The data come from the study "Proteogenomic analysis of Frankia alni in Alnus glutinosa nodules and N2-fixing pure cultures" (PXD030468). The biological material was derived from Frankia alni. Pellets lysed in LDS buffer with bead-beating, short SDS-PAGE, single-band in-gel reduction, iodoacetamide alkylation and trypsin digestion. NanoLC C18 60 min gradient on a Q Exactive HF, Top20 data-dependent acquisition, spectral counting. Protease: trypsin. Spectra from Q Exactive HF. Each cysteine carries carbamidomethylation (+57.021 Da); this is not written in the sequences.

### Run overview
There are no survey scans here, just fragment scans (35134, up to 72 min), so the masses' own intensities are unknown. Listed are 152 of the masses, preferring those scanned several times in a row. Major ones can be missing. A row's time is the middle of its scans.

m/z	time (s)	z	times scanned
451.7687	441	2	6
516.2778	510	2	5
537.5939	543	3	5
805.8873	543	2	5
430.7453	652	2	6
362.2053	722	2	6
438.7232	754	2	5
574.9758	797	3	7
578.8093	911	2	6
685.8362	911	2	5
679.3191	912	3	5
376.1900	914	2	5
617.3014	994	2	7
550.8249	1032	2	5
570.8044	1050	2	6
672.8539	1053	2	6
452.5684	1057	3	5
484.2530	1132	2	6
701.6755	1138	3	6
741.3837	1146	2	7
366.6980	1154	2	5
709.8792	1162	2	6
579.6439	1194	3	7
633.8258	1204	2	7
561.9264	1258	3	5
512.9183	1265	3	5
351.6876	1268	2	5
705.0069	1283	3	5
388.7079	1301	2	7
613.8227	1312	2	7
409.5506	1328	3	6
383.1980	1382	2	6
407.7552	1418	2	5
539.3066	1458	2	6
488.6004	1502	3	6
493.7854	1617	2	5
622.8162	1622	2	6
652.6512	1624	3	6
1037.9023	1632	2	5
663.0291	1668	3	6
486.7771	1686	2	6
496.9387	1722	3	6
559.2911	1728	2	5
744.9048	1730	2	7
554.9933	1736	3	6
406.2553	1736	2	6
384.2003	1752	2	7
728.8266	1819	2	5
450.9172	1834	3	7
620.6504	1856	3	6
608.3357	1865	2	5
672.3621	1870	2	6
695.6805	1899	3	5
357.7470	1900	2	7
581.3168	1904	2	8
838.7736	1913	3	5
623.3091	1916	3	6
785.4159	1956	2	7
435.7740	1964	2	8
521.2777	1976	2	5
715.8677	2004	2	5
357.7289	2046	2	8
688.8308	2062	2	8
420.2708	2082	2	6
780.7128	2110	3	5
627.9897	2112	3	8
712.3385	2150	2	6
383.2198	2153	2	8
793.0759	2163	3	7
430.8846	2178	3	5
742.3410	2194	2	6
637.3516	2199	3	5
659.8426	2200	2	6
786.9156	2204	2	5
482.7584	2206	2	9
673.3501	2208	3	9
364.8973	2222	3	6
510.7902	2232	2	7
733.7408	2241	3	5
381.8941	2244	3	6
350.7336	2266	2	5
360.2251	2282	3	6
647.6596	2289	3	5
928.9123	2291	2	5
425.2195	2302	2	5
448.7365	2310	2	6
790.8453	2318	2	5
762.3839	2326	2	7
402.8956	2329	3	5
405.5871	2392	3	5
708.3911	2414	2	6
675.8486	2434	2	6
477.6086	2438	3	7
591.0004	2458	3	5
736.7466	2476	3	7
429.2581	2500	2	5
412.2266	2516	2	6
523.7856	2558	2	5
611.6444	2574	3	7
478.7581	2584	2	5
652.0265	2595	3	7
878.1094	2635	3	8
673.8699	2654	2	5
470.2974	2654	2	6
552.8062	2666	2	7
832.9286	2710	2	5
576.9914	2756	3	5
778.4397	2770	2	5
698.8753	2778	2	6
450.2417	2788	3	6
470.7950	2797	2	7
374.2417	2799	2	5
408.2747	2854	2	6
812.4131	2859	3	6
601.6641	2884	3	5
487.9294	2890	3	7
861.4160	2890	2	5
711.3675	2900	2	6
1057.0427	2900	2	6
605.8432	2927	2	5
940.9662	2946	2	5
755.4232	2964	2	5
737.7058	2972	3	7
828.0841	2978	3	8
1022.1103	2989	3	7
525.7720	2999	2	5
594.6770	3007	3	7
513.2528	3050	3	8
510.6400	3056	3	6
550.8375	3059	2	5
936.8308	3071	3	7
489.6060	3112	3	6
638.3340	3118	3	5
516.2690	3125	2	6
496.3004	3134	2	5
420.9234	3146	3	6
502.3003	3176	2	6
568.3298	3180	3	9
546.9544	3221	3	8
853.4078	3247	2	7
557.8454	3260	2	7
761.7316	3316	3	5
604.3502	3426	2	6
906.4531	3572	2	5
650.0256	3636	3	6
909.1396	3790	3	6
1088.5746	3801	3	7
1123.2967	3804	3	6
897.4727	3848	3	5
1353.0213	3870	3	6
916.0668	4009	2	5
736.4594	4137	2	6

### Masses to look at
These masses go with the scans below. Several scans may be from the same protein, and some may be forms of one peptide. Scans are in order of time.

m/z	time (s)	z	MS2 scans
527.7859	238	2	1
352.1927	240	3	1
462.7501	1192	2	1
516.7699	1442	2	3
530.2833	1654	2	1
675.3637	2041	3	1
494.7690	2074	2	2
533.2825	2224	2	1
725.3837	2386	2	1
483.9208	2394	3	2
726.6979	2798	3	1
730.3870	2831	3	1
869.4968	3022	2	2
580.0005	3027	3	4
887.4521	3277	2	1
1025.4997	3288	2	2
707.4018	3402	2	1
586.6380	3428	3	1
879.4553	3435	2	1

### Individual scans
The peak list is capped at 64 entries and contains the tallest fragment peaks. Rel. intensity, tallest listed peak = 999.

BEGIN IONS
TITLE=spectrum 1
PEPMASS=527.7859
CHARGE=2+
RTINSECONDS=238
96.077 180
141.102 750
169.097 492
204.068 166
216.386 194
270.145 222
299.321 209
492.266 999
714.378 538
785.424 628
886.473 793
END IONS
Fragment matches: 785.424 is y7, 886.473 is y8, 492.266 is y9++, 169.097 is b2, 270.145 is b3, 141.102 is a2
Suggested sequence: APTAAQDRPK (fairly confident, 90%)
From: Peptidyl-prolyl cis-trans isomerase (fkpA, Q0RB00)

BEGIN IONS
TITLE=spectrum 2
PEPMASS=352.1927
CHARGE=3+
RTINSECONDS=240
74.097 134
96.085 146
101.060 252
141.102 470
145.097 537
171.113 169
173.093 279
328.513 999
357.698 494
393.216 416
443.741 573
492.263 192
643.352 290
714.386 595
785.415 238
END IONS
Fragment matches: 643.352 is y5, 714.386 is y6, 357.698 is y6++, 393.216 is y7++, 443.741 is y8++, 492.263 is y9++, 328.513 is y9+++, 141.102 is a2, 145.097 is int. TA-CO, 173.093 is int. TA
Suggested sequence: APTAAQDRPK (confident, 99%)
From: Peptidyl-prolyl cis-trans isomerase (fkpA, Q0RB00)

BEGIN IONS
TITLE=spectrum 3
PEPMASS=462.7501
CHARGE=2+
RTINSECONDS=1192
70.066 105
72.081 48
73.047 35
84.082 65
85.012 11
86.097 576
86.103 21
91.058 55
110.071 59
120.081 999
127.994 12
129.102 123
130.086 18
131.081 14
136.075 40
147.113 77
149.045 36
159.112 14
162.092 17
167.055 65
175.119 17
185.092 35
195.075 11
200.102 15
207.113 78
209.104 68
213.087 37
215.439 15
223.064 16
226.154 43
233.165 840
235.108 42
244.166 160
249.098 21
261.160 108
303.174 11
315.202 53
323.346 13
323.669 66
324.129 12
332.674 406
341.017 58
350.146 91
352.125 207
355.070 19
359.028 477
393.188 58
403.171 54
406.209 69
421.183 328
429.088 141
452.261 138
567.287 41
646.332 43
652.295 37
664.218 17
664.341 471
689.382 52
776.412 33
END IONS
Fragment matches: 147.113 is y1, 244.166 is y2, 315.202 is y3, 452.261 is y4, 567.287 is y5, 664.341 is y6, 332.674 is y6++, 406.209 is y7++, 261.160 is b2, 129.102 is y1-H2O, 130.086 is y1-NH3, 226.154 is y2-H2O, 646.332 is y6-H2O, 323.669 is y6-H2O++, 233.165 is a2, 185.092 is int. PD-CO, 209.104 is int. HA, 213.087 is int. PD, 324.129 is int. DHA, 350.146 is int. PDH, 421.183 is int. PDHA, 70.066 is immonium P, 84.082 is immonium K-NH3, 86.097 is immonium L/I, 110.071 is immonium H, 120.081 is immonium F
Suggested sequence: LFPDHAPK (confident, 99%)
From: Peptidyl-prolyl cis-trans isomerase (fkpA, Q0RB00)

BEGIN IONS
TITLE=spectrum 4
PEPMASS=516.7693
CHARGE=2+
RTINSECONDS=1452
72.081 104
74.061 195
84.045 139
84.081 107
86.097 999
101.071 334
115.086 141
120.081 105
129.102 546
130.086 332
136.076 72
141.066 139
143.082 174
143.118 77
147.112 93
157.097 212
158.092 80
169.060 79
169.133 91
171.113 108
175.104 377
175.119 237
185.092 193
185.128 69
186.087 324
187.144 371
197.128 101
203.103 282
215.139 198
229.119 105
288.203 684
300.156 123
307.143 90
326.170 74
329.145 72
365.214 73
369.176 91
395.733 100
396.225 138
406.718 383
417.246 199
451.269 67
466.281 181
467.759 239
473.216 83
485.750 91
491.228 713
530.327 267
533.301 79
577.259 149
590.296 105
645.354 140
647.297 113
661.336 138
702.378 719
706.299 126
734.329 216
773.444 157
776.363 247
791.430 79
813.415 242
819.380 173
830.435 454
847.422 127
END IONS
Fragment matches: 175.119 is y1, 288.203 is y2, 417.246 is y3, 530.327 is y4, 645.354 is y5, 702.378 is y6, 830.435 is y7, 203.103 is b2, 158.092 is y1-NH3, 813.415 is y7-NH3, 406.718 is y7-H2O++, 185.092 is b2-H2O, 74.061 is a1, 175.104 is a2, 186.087 is int. QG, 229.119 is int. DI, 84.045 is immonium E-H2O, 86.097 is immonium L/I, 101.071 is immonium Q
Suggested sequence: TTQGDIEIR (confident, 99%)
From: Peptidyl-prolyl cis-trans isomerase (fkpA, Q0RB00)

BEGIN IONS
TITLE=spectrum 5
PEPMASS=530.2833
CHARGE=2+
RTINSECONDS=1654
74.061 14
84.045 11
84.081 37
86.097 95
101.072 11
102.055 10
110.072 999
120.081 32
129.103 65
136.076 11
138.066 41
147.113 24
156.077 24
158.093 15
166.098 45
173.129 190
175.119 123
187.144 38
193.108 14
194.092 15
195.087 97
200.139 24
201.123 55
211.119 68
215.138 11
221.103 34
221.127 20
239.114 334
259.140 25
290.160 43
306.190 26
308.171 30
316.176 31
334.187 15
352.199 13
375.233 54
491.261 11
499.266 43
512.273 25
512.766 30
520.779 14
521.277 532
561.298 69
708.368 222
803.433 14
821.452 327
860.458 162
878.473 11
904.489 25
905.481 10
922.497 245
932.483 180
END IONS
Fragment matches: 175.119 is y1, 375.233 is y3, 561.298 is y5, 708.368 is y6, 821.452 is y7, 922.497 is y8, 239.114 is b2, 352.199 is b3, 499.266 is b4, 158.093 is y1-NH3, 259.140 is y2-NH3, 904.489 is y8-H2O, 905.481 is y8-NH3, 221.103 is b2-H2O, 334.187 is b3-H2O, 211.119 is a2, 521.277 is prec-H2O++, 173.129 is int. VT-CO, 187.144 is int. TI-CO, 201.123 is int. VT, 215.138 is int. TI, 74.061 is immonium T, 84.045 is immonium E-H2O, 86.097 is immonium L/I, 102.055 is immonium E, 110.072 is immonium H, 120.081 is immonium F
Suggested sequence: HTIFGEVTR (confident, 99%)
From: Peptidyl-prolyl cis-trans isomerase (fkpA, Q0RB00)

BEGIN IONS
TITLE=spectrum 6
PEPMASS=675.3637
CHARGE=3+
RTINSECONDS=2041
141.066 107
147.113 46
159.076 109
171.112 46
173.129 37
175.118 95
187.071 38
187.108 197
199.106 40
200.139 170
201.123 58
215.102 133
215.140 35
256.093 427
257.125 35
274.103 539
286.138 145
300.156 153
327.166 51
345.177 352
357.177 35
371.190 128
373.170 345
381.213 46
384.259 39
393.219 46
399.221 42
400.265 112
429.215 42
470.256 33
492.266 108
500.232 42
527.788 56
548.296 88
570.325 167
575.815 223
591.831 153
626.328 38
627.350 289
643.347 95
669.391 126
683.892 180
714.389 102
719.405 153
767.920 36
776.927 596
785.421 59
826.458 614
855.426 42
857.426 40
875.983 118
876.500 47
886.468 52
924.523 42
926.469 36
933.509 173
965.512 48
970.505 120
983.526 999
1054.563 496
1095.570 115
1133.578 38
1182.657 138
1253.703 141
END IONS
Against scan 1, this peptide measures about 969.51 Da heavier. The peaks in common include scan 1's y7, y8 and y9++.
Fragment matches: 147.113 is y1, 400.265 is y3, 643.347 is y5, 714.389 is y6, 785.421 is y7, 393.219 is y7++, 886.468 is y8, 983.526 is y9, 492.266 is y9++, 1054.563 is y10, 527.788 is y10++, 1182.657 is y11, 591.831 is y11++, 1253.703 is y12, 627.350 is y12++, 683.892 is y13++, 719.405 is y14++, 776.927 is y15++, 826.458 is y16++, 875.983 is y17++, 933.509 is y18++, 159.076 is b2, 274.103 is b3, 373.170 is b4, 970.505 is b10, 626.328 is y5-NH3, 965.512 is y9-H2O, 767.920 is y15-H2O++, 141.066 is b2-H2O, 256.093 is b3-H2O, 345.177 is a4, 171.112 is int. PT-CO, 187.071 is int. DA, 187.108 is int. DV-CO, 199.106 is int. PT, 200.139 is int. AK, 215.102 is int. DV, 286.138 is int. VDA, 300.156 is int. DAI, 371.190 is int. DAIA, 384.259 is int. AIAK, 399.221 is int. VDAI
Suggested sequence: GTDVVDAIAKAPTAAQDRPK (confident, 99%)
From: Peptidyl-prolyl cis-trans isomerase (fkpA, Q0RB00)

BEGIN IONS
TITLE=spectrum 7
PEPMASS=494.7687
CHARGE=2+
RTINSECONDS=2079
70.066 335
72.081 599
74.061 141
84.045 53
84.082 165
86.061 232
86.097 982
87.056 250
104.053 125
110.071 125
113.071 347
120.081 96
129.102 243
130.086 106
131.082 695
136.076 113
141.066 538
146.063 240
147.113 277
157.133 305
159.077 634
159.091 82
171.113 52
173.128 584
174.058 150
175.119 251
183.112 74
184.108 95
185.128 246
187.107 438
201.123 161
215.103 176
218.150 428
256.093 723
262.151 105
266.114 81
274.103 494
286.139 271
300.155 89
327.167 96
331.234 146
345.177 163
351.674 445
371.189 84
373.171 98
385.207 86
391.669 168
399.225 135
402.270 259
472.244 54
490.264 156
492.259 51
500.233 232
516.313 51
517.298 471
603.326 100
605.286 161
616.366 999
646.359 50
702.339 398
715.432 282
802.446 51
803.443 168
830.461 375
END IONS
Compared with scan 6, the neutral mass is about 1035.55 Da lighter. The peaks in common include scan 6's b2, b3, b4 and y1. Shifted by that mass: that scan's y12 to 218.150 (y2 here).
Fragment matches: 147.113 is y1, 218.150 is y2, 331.234 is y3, 402.270 is y4, 517.298 is y5, 616.366 is y6, 715.432 is y7, 830.461 is y8, 159.077 is b2, 274.103 is b3, 373.171 is b4, 472.244 is b5, 129.102 is y1-H2O, 130.086 is y1-NH3, 201.123 is y2-NH3, 141.066 is b2-H2O, 256.093 is b3-H2O, 131.082 is a2, 345.177 is a4, 157.133 is int. AI-CO, 185.128 is int. AI, 187.107 is int. DV-CO, 215.103 is int. DV, 286.139 is int. VDA, 300.155 is int. DAI, 385.207 is int. VVDA, 399.225 is int. VDAI, 72.081 is immonium V, 74.061 is immonium T, 84.082 is immonium K-NH3, 86.097 is immonium L/I
Suggested sequence: GTDVVDAIAK (confident, 99%)
From: Peptidyl-prolyl cis-trans isomerase (fkpA, Q0RB00)

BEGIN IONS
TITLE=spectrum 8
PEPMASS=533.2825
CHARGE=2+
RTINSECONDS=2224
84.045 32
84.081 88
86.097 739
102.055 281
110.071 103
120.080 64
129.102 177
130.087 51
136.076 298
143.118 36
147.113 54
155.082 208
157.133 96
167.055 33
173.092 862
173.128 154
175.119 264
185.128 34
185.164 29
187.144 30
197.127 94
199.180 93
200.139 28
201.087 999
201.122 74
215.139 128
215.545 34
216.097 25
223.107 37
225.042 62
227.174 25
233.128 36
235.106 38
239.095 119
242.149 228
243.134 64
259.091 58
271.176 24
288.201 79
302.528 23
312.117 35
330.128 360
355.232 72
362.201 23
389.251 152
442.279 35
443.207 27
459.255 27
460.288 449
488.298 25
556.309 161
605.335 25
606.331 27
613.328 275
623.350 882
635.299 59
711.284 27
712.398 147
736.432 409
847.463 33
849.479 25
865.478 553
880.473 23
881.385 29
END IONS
Fragment matches: 175.119 is y1, 288.201 is y2, 389.251 is y3, 460.288 is y4, 623.350 is y5, 736.432 is y6, 865.478 is y7, 201.087 is b2, 330.128 is b3, 271.176 is y2-NH3, 442.279 is y4-H2O, 605.335 is y5-H2O, 606.331 is y5-NH3, 847.463 is y7-H2O, 312.117 is b3-H2O, 173.092 is a2, 187.144 is int. TL-CO, 197.127 is int. TL-H2O, 215.139 is int. TL, 235.106 is int. YA, 243.134 is int. EL, 259.091 is int. EE, 84.045 is immonium E-H2O, 86.097 is immonium L/I, 102.055 is immonium E, 136.076 is immonium Y
Suggested sequence: AEELYATLR (confident, 99%)
From: Peptidyl-prolyl cis-trans isomerase (fkpA, Q0RB00)

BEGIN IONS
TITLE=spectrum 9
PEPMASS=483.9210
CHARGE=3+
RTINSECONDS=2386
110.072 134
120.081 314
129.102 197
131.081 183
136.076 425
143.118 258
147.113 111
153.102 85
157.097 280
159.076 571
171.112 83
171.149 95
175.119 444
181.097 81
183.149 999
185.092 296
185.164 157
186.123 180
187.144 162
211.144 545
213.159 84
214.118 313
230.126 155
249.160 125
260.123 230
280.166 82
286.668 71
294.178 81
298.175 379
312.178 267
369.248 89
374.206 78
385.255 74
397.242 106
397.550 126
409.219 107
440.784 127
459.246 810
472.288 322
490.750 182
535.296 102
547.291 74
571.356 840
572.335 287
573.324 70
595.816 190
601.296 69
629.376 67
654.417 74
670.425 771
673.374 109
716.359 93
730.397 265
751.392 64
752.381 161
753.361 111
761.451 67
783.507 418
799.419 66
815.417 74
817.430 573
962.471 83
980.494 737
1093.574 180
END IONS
Fragment matches: 175.119 is y1, 312.178 is y2, 459.246 is y3, 230.126 is y3++, 572.335 is y4, 286.668 is y4++, 673.374 is y5, 730.397 is y6, 817.430 is y7, 409.219 is y7++, 980.494 is y8, 490.750 is y8++, 1093.574 is y9, 547.291 is y9++, 595.816 is y10++, 397.550 is y10+++, 159.076 is b2, 260.123 is b3, 799.419 is y7-H2O, 131.081 is a2, 183.149 is int. PL-CO, 211.144 is int. PL, 374.206 is int. PLY, 110.072 is immonium H, 120.081 is immonium F, 136.076 is immonium Y
Suggested sequence: TGTPLYSGTIFHR (confident, 99%)
From: Peptidyl-prolyl cis-trans isomerase (fkpA, Q0RB00)
Probable second peptide in the scan: SPIVVSPLR (2+), giving 185.092 is b2, 298.175 is b3, 385.255 is y3, 397.242 is b4, 472.288 is y4, 571.356 is y5, 670.425 is y6, 783.507 is y7

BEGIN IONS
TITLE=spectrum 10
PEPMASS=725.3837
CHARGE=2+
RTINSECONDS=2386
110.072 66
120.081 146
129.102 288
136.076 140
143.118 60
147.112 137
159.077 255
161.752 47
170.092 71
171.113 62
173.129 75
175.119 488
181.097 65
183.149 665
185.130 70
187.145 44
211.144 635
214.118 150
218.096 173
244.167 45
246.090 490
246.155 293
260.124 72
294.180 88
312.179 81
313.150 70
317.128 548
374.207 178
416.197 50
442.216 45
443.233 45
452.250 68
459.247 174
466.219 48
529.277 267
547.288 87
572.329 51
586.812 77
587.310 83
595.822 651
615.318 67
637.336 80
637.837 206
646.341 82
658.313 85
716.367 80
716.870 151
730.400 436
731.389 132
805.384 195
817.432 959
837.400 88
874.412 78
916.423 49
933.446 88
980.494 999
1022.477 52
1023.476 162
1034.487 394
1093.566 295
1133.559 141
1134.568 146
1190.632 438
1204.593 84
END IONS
Same neutral mass as scan 9, in a different charge state and at about the same time. Shared peaks include that scan's y3, y4, y6, y7, y8, y9, y9++ and y10++.
Fragment matches: 175.119 is y1, 312.179 is y2, 459.247 is y3, 572.329 is y4, 730.400 is y6, 817.432 is y7, 980.494 is y8, 1093.566 is y9, 547.288 is y9++, 1190.632 is y10, 595.822 is y10++, 646.341 is y11++, 159.077 is b2, 260.124 is b3, 442.216 is y3-NH3, 586.812 is y10-H2O++, 587.310 is y10-NH3++, 637.336 is y11-H2O++, 637.837 is y11-NH3++, 452.250 is b5-H2O, 615.318 is b6-H2O, 716.367 is prec-H2O++, 716.870 is prec-NH3++, 183.149 is int. PL-CO, 211.144 is int. PL, 374.207 is int. PLY, 110.072 is immonium H, 120.081 is immonium F, 136.076 is immonium Y
Suggested sequence: TGTPLYSGTIFHR (fairly confident, 90%)
From: Peptidyl-prolyl cis-trans isomerase (fkpA, Q0RB00)

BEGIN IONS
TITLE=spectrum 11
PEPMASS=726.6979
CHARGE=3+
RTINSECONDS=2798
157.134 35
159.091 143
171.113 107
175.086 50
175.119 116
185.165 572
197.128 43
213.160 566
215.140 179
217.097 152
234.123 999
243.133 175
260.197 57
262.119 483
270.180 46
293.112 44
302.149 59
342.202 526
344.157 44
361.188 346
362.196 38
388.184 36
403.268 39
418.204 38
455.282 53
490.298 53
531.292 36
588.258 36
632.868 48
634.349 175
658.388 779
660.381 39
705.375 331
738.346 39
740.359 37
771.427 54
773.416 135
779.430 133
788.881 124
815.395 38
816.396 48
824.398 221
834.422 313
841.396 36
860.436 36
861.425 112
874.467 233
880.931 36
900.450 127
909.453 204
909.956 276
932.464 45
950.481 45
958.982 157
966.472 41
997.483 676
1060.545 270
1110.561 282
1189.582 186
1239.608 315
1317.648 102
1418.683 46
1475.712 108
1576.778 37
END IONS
Fragment matches: 403.268 is y4, 490.298 is y5, 658.388 is y7, 773.416 is y8, 874.467 is y9, 1060.545 is y10, 1189.582 is y11, 1317.648 is y12, 1418.683 is y13, 1475.712 is y14, 738.346 is y14++, 1576.778 is y15, 788.881 is y15++, 824.398 is y16++, 880.931 is y17++, 909.453 is y18++, 958.982 is y19++, 262.119 is b2, 361.188 is b3, 418.204 is b4, 531.292 is b5, 815.395 is y16-H2O++, 900.450 is y18-H2O++, 950.481 is y19-NH3++, 344.157 is b3-NH3, 234.123 is a2, 171.113 is int. GL, 270.180 is int. VGL, 388.184 is int. TGTQ, 159.091 is immonium W, 909.956 is y18++ isotope
Suggested sequence: NFVGLATGTQEWTDPASGAKK (confident, 99%)
From: Peptidyl-prolyl cis-trans isomerase (fkpA, Q0RB00)

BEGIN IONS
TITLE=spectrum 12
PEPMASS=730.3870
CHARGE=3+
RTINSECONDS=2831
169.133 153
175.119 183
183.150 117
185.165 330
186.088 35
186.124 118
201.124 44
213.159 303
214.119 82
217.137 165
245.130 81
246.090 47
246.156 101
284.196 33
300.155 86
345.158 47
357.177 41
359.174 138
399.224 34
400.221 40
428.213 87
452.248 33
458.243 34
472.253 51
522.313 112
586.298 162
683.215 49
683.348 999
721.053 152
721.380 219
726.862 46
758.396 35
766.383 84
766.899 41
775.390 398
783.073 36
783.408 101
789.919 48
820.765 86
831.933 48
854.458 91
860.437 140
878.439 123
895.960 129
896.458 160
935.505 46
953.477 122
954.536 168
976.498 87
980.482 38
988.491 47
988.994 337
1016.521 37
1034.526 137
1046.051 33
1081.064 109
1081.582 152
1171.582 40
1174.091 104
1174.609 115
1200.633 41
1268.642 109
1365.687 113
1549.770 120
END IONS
Fragment matches: 175.119 is y1, 246.156 is y2, 472.253 is y4, 878.439 is y8, 1034.526 is y10, 1171.582 is y11, 586.298 is y11++, 1268.642 is y12, 1365.687 is y13, 683.348 is y13++, 726.862 is y14++, 1549.770 is y15, 775.390 is y15++, 831.933 is y16++, 860.437 is y17++, 895.960 is y18++, 953.477 is y19++, 988.994 is y20++, 213.159 is b2, 284.196 is b3, 399.224 is b4, 1016.521 is y10-H2O, 766.383 is y15-H2O++, 980.482 is y20-NH3++, 452.248 is b5-H2O, 185.165 is a2, 245.130 is int. FP, 300.155 is int. LAD, 357.177 is int. DAGL, 896.458 is y18++ isotope
Suggested sequence: VLADAGLPSPPHGVATSFPEAR (fairly confident, 90%)
From: Carbamoyl phosphate synthase large chain (carB, Q0RF81)

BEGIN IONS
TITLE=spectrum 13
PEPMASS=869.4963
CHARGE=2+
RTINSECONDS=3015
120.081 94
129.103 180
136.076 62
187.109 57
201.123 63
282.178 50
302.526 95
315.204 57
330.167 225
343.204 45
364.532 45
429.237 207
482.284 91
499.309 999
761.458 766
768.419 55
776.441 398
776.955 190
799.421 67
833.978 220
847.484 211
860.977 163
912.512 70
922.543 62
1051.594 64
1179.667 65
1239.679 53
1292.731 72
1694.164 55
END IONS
Fragment matches: 187.109 is y2, 343.204 is y3, 499.309 is y4, 761.458 is y13++, 330.167 is b3, 429.237 is b4, 799.421 is b7, 912.512 is b8, 1239.679 is b11, 776.441 is b13++, 482.284 is y4-NH3, 922.543 is y8-NH3, 1051.594 is y9-NH3, 1179.667 is y10-NH3, 1292.731 is y11-NH3, 860.977 is prec-NH3++
Suggested sequence: TDIVIQEIVIDRRPA (confident, 99%)
From: Peptidyl-prolyl cis-trans isomerase (fkpA, Q0RB00)

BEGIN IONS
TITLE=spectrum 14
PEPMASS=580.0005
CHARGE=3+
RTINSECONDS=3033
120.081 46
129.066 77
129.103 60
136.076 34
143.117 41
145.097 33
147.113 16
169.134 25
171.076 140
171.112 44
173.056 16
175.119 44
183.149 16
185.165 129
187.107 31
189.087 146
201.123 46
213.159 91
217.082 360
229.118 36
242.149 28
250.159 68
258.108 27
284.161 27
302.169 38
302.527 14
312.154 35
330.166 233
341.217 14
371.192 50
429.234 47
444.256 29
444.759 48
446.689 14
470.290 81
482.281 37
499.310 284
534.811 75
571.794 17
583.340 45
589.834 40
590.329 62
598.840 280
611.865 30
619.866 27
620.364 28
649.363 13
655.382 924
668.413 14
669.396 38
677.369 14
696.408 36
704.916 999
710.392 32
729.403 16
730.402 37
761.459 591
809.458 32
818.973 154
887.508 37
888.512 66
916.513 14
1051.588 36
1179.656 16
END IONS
The same neutral mass as scan 13, at another charge and at about the same time. Recurring here: scan 13's b3, b4, y2, y4 and y13++.
Fragment matches: 187.107 is y2, 499.310 is y4, 250.159 is y4++, 470.290 is y8++, 534.811 is y9++, 598.840 is y10++, 655.382 is y11++, 704.916 is y12++, 761.459 is y13++, 818.973 is y14++, 217.082 is b2, 330.166 is b3, 429.234 is b4, 482.281 is y4-NH3, 710.392 is y6-NH3, 809.458 is y7-NH3, 1051.588 is y9-NH3, 1179.656 is y10-NH3, 589.834 is y10-H2O++, 590.329 is y10-NH3++, 696.408 is y12-NH3++, 312.154 is b3-H2O, 189.087 is a2, 302.169 is a3, 185.165 is int. IV-CO, 201.123 is int. DI-CO, 213.159 is int. IV, 229.118 is int. DI, 242.149 is int. IQ, 258.108 is int. QE, 341.217 is int. VIQ, 371.192 is int. IQE
Suggested sequence: TDIVIQEIVIDRRPA (confident, 99%)
From: Peptidyl-prolyl cis-trans isomerase (fkpA, Q0RB00)

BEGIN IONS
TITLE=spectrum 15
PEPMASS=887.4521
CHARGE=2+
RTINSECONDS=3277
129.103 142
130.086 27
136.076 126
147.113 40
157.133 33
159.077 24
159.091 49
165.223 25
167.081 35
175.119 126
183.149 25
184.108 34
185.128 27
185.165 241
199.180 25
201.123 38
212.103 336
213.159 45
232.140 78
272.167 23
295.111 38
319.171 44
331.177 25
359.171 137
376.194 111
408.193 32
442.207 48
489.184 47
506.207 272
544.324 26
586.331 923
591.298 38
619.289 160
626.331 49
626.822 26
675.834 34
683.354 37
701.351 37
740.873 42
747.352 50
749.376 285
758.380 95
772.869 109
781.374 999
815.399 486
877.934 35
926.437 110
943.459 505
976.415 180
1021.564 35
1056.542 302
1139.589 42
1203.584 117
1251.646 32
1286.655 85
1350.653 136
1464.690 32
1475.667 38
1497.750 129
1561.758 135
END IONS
Fragment matches: 175.119 is y1, 232.140 is y2, 319.171 is y3, 376.194 is y4, 586.331 is y6, 701.351 is y7, 758.380 is y8, 815.399 is y9, 943.459 is y10, 1056.542 is y11, 1203.584 is y12, 1350.653 is y13, 675.834 is y13++, 1464.690 is y14, 781.374 is y15++, 213.159 is b2, 359.171 is y4-NH3, 683.354 is y7-H2O, 926.437 is y10-NH3, 1286.655 is y13-CH4SO, 1497.750 is y15-CH4SO, 749.376 is y15-CH4SO++, 772.869 is y15-NH3++, 185.165 is a2, 184.108 is int. PN-CO, 212.103 is int. PN, 295.111 is int. FM[+15.9949], 408.193 is int. FM[+15.9949]I, 506.207 is int. PNFM[+15.9949], 619.289 is int. PNFM[+15.9949]I, 747.352 is int. PNFM[+15.9949]IQ
Suggested sequence: VIPNFM[+15.9949]IQGGDPLGSGR (confident, 99%)
From: Peptidyl-prolyl cis-trans isomerase (fkpA, Q0RB00)

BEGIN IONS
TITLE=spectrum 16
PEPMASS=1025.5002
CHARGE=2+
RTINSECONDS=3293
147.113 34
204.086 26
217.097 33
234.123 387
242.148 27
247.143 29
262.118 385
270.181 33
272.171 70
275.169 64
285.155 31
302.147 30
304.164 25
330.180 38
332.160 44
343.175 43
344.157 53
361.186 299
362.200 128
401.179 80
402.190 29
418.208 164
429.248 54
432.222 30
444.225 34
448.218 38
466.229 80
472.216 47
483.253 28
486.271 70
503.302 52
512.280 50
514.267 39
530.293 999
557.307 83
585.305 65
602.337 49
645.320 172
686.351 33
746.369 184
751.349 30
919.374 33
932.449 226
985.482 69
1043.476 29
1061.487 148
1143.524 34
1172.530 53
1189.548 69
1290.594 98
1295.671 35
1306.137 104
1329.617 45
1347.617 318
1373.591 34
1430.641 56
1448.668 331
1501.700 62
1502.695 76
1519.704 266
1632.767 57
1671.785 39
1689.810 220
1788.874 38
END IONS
Against scan 11, this peptide measures about 128.09 Da lighter. Shared peaks include scan 11's b2, b3 and b4. Moved by the same mass: scan 11's y7 to 530.293 (y6 here), y8 to 645.320 (y7 here), y9 to 746.369 (y8 here), y10 to 932.449 (y9 here), y11 to 1061.487 (y10 here).
Fragment matches: 147.113 is y1, 275.169 is y3, 362.200 is y4, 530.293 is y6, 645.320 is y7, 746.369 is y8, 932.449 is y9, 1061.487 is y10, 1189.548 is y11, 1290.594 is y12, 1347.617 is y13, 1448.668 is y14, 1519.704 is y15, 1689.810 is y17, 1788.874 is y18, 262.118 is b2, 361.186 is b3, 418.208 is b4, 512.280 is y6-H2O, 1043.476 is y10-H2O, 1172.530 is y11-NH3, 1329.617 is y13-H2O, 1430.641 is y14-H2O, 1501.700 is y15-H2O, 751.349 is y15-H2O++, 343.175 is b3-H2O, 344.157 is b3-NH3, 401.179 is b4-NH3, 514.267 is b5-NH3, 585.305 is b6-NH3, 686.351 is b7-NH3, 1502.695 is b14-H2O, 234.123 is a2, 242.148 is int. GLA, 247.143 is int. FV, 270.181 is int. VGL, 304.164 is int. FVG
Suggested sequence: NFVGLATGTQEWTDPASGAK (confident, 99%)
From: Peptidyl-prolyl cis-trans isomerase (fkpA, Q0RB00)

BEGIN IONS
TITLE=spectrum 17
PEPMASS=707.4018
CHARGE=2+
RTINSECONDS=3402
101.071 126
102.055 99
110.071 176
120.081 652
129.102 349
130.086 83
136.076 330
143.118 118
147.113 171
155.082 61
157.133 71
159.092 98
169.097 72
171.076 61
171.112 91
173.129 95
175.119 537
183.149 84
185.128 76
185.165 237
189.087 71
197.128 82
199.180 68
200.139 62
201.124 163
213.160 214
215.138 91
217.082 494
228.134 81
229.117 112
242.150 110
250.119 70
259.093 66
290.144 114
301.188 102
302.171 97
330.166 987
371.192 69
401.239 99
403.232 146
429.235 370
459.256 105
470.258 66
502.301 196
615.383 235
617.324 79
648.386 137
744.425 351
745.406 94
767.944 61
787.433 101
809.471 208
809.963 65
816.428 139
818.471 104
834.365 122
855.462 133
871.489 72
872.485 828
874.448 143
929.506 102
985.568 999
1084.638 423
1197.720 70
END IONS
Against scan 13, the neutral mass is about 324.19 Da lighter. Recurring here: that scan's b3 and b4. Moved by the same mass: that scan's y4 to 175.119 (y1 here).
Fragment matches: 175.119 is y1, 290.144 is y2, 403.232 is y3, 502.301 is y4, 615.383 is y5, 744.425 is y6, 872.485 is y7, 985.568 is y8, 1084.638 is y9, 1197.720 is y10, 217.082 is b2, 330.166 is b3, 429.235 is b4, 855.462 is y7-NH3, 189.087 is a2, 302.171 is a3, 401.239 is a4, 185.165 is int. IV-CO, 201.124 is int. DI-CO, 213.160 is int. IV, 229.117 is int. DI, 242.150 is int. IQ, 371.192 is int. IQE, 470.258 is int. VIQE, 101.071 is immonium Q, 102.055 is immonium E
Suggested sequence: TDIVIQEIVIDR (confident, 99%)
From: Peptidyl-prolyl cis-trans isomerase (fkpA, Q0RB00)

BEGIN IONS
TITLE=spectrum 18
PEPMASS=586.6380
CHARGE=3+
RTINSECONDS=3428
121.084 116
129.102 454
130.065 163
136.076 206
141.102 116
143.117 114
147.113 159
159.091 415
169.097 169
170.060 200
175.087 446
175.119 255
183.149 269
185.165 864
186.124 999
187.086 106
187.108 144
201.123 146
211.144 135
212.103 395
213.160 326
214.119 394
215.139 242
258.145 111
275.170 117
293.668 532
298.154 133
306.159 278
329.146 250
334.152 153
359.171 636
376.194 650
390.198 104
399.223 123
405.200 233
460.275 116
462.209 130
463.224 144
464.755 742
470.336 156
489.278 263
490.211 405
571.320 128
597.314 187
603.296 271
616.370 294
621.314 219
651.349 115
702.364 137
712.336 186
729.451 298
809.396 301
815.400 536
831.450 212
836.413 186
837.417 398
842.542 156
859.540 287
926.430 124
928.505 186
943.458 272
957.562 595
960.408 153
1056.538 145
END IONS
Against scan 15, this peptide measures about 16.00 Da lighter. The peaks in common include that scan's b2, y1, y4, y9, y10 and y11.
Fragment matches: 175.119 is y1, 376.194 is y4, 489.278 is y5, 293.668 is y6++, 815.400 is y9, 943.458 is y10, 1056.538 is y11, 213.160 is b2, 571.320 is b5, 702.364 is b6, 359.171 is y4-NH3, 926.430 is y10-NH3, 463.224 is y10-H2O++, 185.165 is a2, 258.145 is int. LGS, 490.211 is int. PNFM, 603.296 is int. PNFMI
Suggested sequence: VIPNFMIQGGDPLGSGR (confident, 99%)
From: Peptidyl-prolyl cis-trans isomerase (fkpA, Q0RB00)

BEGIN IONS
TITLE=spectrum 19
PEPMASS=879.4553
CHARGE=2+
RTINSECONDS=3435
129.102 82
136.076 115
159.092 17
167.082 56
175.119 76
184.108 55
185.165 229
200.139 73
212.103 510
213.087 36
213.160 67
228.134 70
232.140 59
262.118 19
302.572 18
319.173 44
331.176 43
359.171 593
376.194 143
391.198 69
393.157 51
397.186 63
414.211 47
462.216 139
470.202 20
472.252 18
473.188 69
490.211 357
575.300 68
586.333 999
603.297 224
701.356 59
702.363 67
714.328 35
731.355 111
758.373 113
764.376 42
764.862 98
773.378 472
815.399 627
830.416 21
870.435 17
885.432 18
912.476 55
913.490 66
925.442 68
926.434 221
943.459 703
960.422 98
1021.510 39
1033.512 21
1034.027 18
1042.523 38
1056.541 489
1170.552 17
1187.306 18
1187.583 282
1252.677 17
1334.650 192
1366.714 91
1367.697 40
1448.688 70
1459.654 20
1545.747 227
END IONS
The same neutral mass as scan 18, at another charge and at about the same time. Shared peaks include scan 18's b2, b6, y1, y4, y9, y10 and y11.
Fragment matches: 175.119 is y1, 232.140 is y2, 319.173 is y3, 376.194 is y4, 586.333 is y6, 701.356 is y7, 758.373 is y8, 815.399 is y9, 943.459 is y10, 1056.541 is y11, 1187.583 is y12, 1334.650 is y13, 1448.688 is y14, 1545.747 is y15, 773.378 is y15++, 213.160 is b2, 702.363 is b6, 359.171 is y4-NH3, 472.252 is y5-NH3, 925.442 is y10-H2O, 926.434 is y10-NH3, 1170.552 is y12-NH3, 764.376 is y15-H2O++, 764.862 is y15-NH3++, 185.165 is a2, 184.108 is int. PN-CO, 212.103 is int. PN, 213.087 is int. DP, 262.118 is int. NF, 393.157 is int. NFM, 490.211 is int. PNFM, 603.297 is int. PNFMI, 731.355 is int. PNFMIQ
Suggested sequence: VIPNFMIQGGDPLGSGR (confident, 99%)
From: Peptidyl-prolyl cis-trans isomerase (fkpA, Q0RB00)

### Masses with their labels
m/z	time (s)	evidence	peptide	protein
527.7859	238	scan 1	APTAAQDRPK	fkpA
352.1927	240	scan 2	APTAAQDRPK	fkpA
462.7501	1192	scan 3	LFPDHAPK	fkpA
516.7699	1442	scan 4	TTQGDIEIR	fkpA
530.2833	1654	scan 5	HTIFGEVTR	fkpA
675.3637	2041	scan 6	GTDVVDAIAKAPTAAQDRPK	fkpA
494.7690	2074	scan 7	GTDVVDAIAK	fkpA
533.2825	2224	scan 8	AEELYATLR	fkpA
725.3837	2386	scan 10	TGTPLYSGTIFHR	fkpA
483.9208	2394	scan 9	TGTPLYSGTIFHR	fkpA
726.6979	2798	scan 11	NFVGLATGTQEWTDPASGAKK	fkpA
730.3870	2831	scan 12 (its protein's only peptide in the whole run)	VLADAGLPSPPHGVATSFPEAR	carB (rests on one peptide)
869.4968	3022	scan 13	TDIVIQEIVIDRRPA	fkpA
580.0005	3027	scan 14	TDIVIQEIVIDRRPA	fkpA
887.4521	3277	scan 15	VIPNFM[+15.9949]IQGGDPLGSGR	fkpA
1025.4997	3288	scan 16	NFVGLATGTQEWTDPASGAK	fkpA
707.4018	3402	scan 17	TDIVIQEIVIDR	fkpA
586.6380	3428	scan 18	VIPNFMIQGGDPLGSGR	fkpA
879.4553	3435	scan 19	VIPNFMIQGGDPLGSGR	fkpA

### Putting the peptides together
- Scans 1, 2, 3, 4, 5, 6, 7, 8, 9, 10, 11, 13, 14, 15, 16, 17, 18 and 19: 13 peptides of Peptidyl-prolyl cis-trans isomerase (fkpA, Q0RB00). These scans cover residues 2-27, 31-81 and 132-175 of its 175 residues.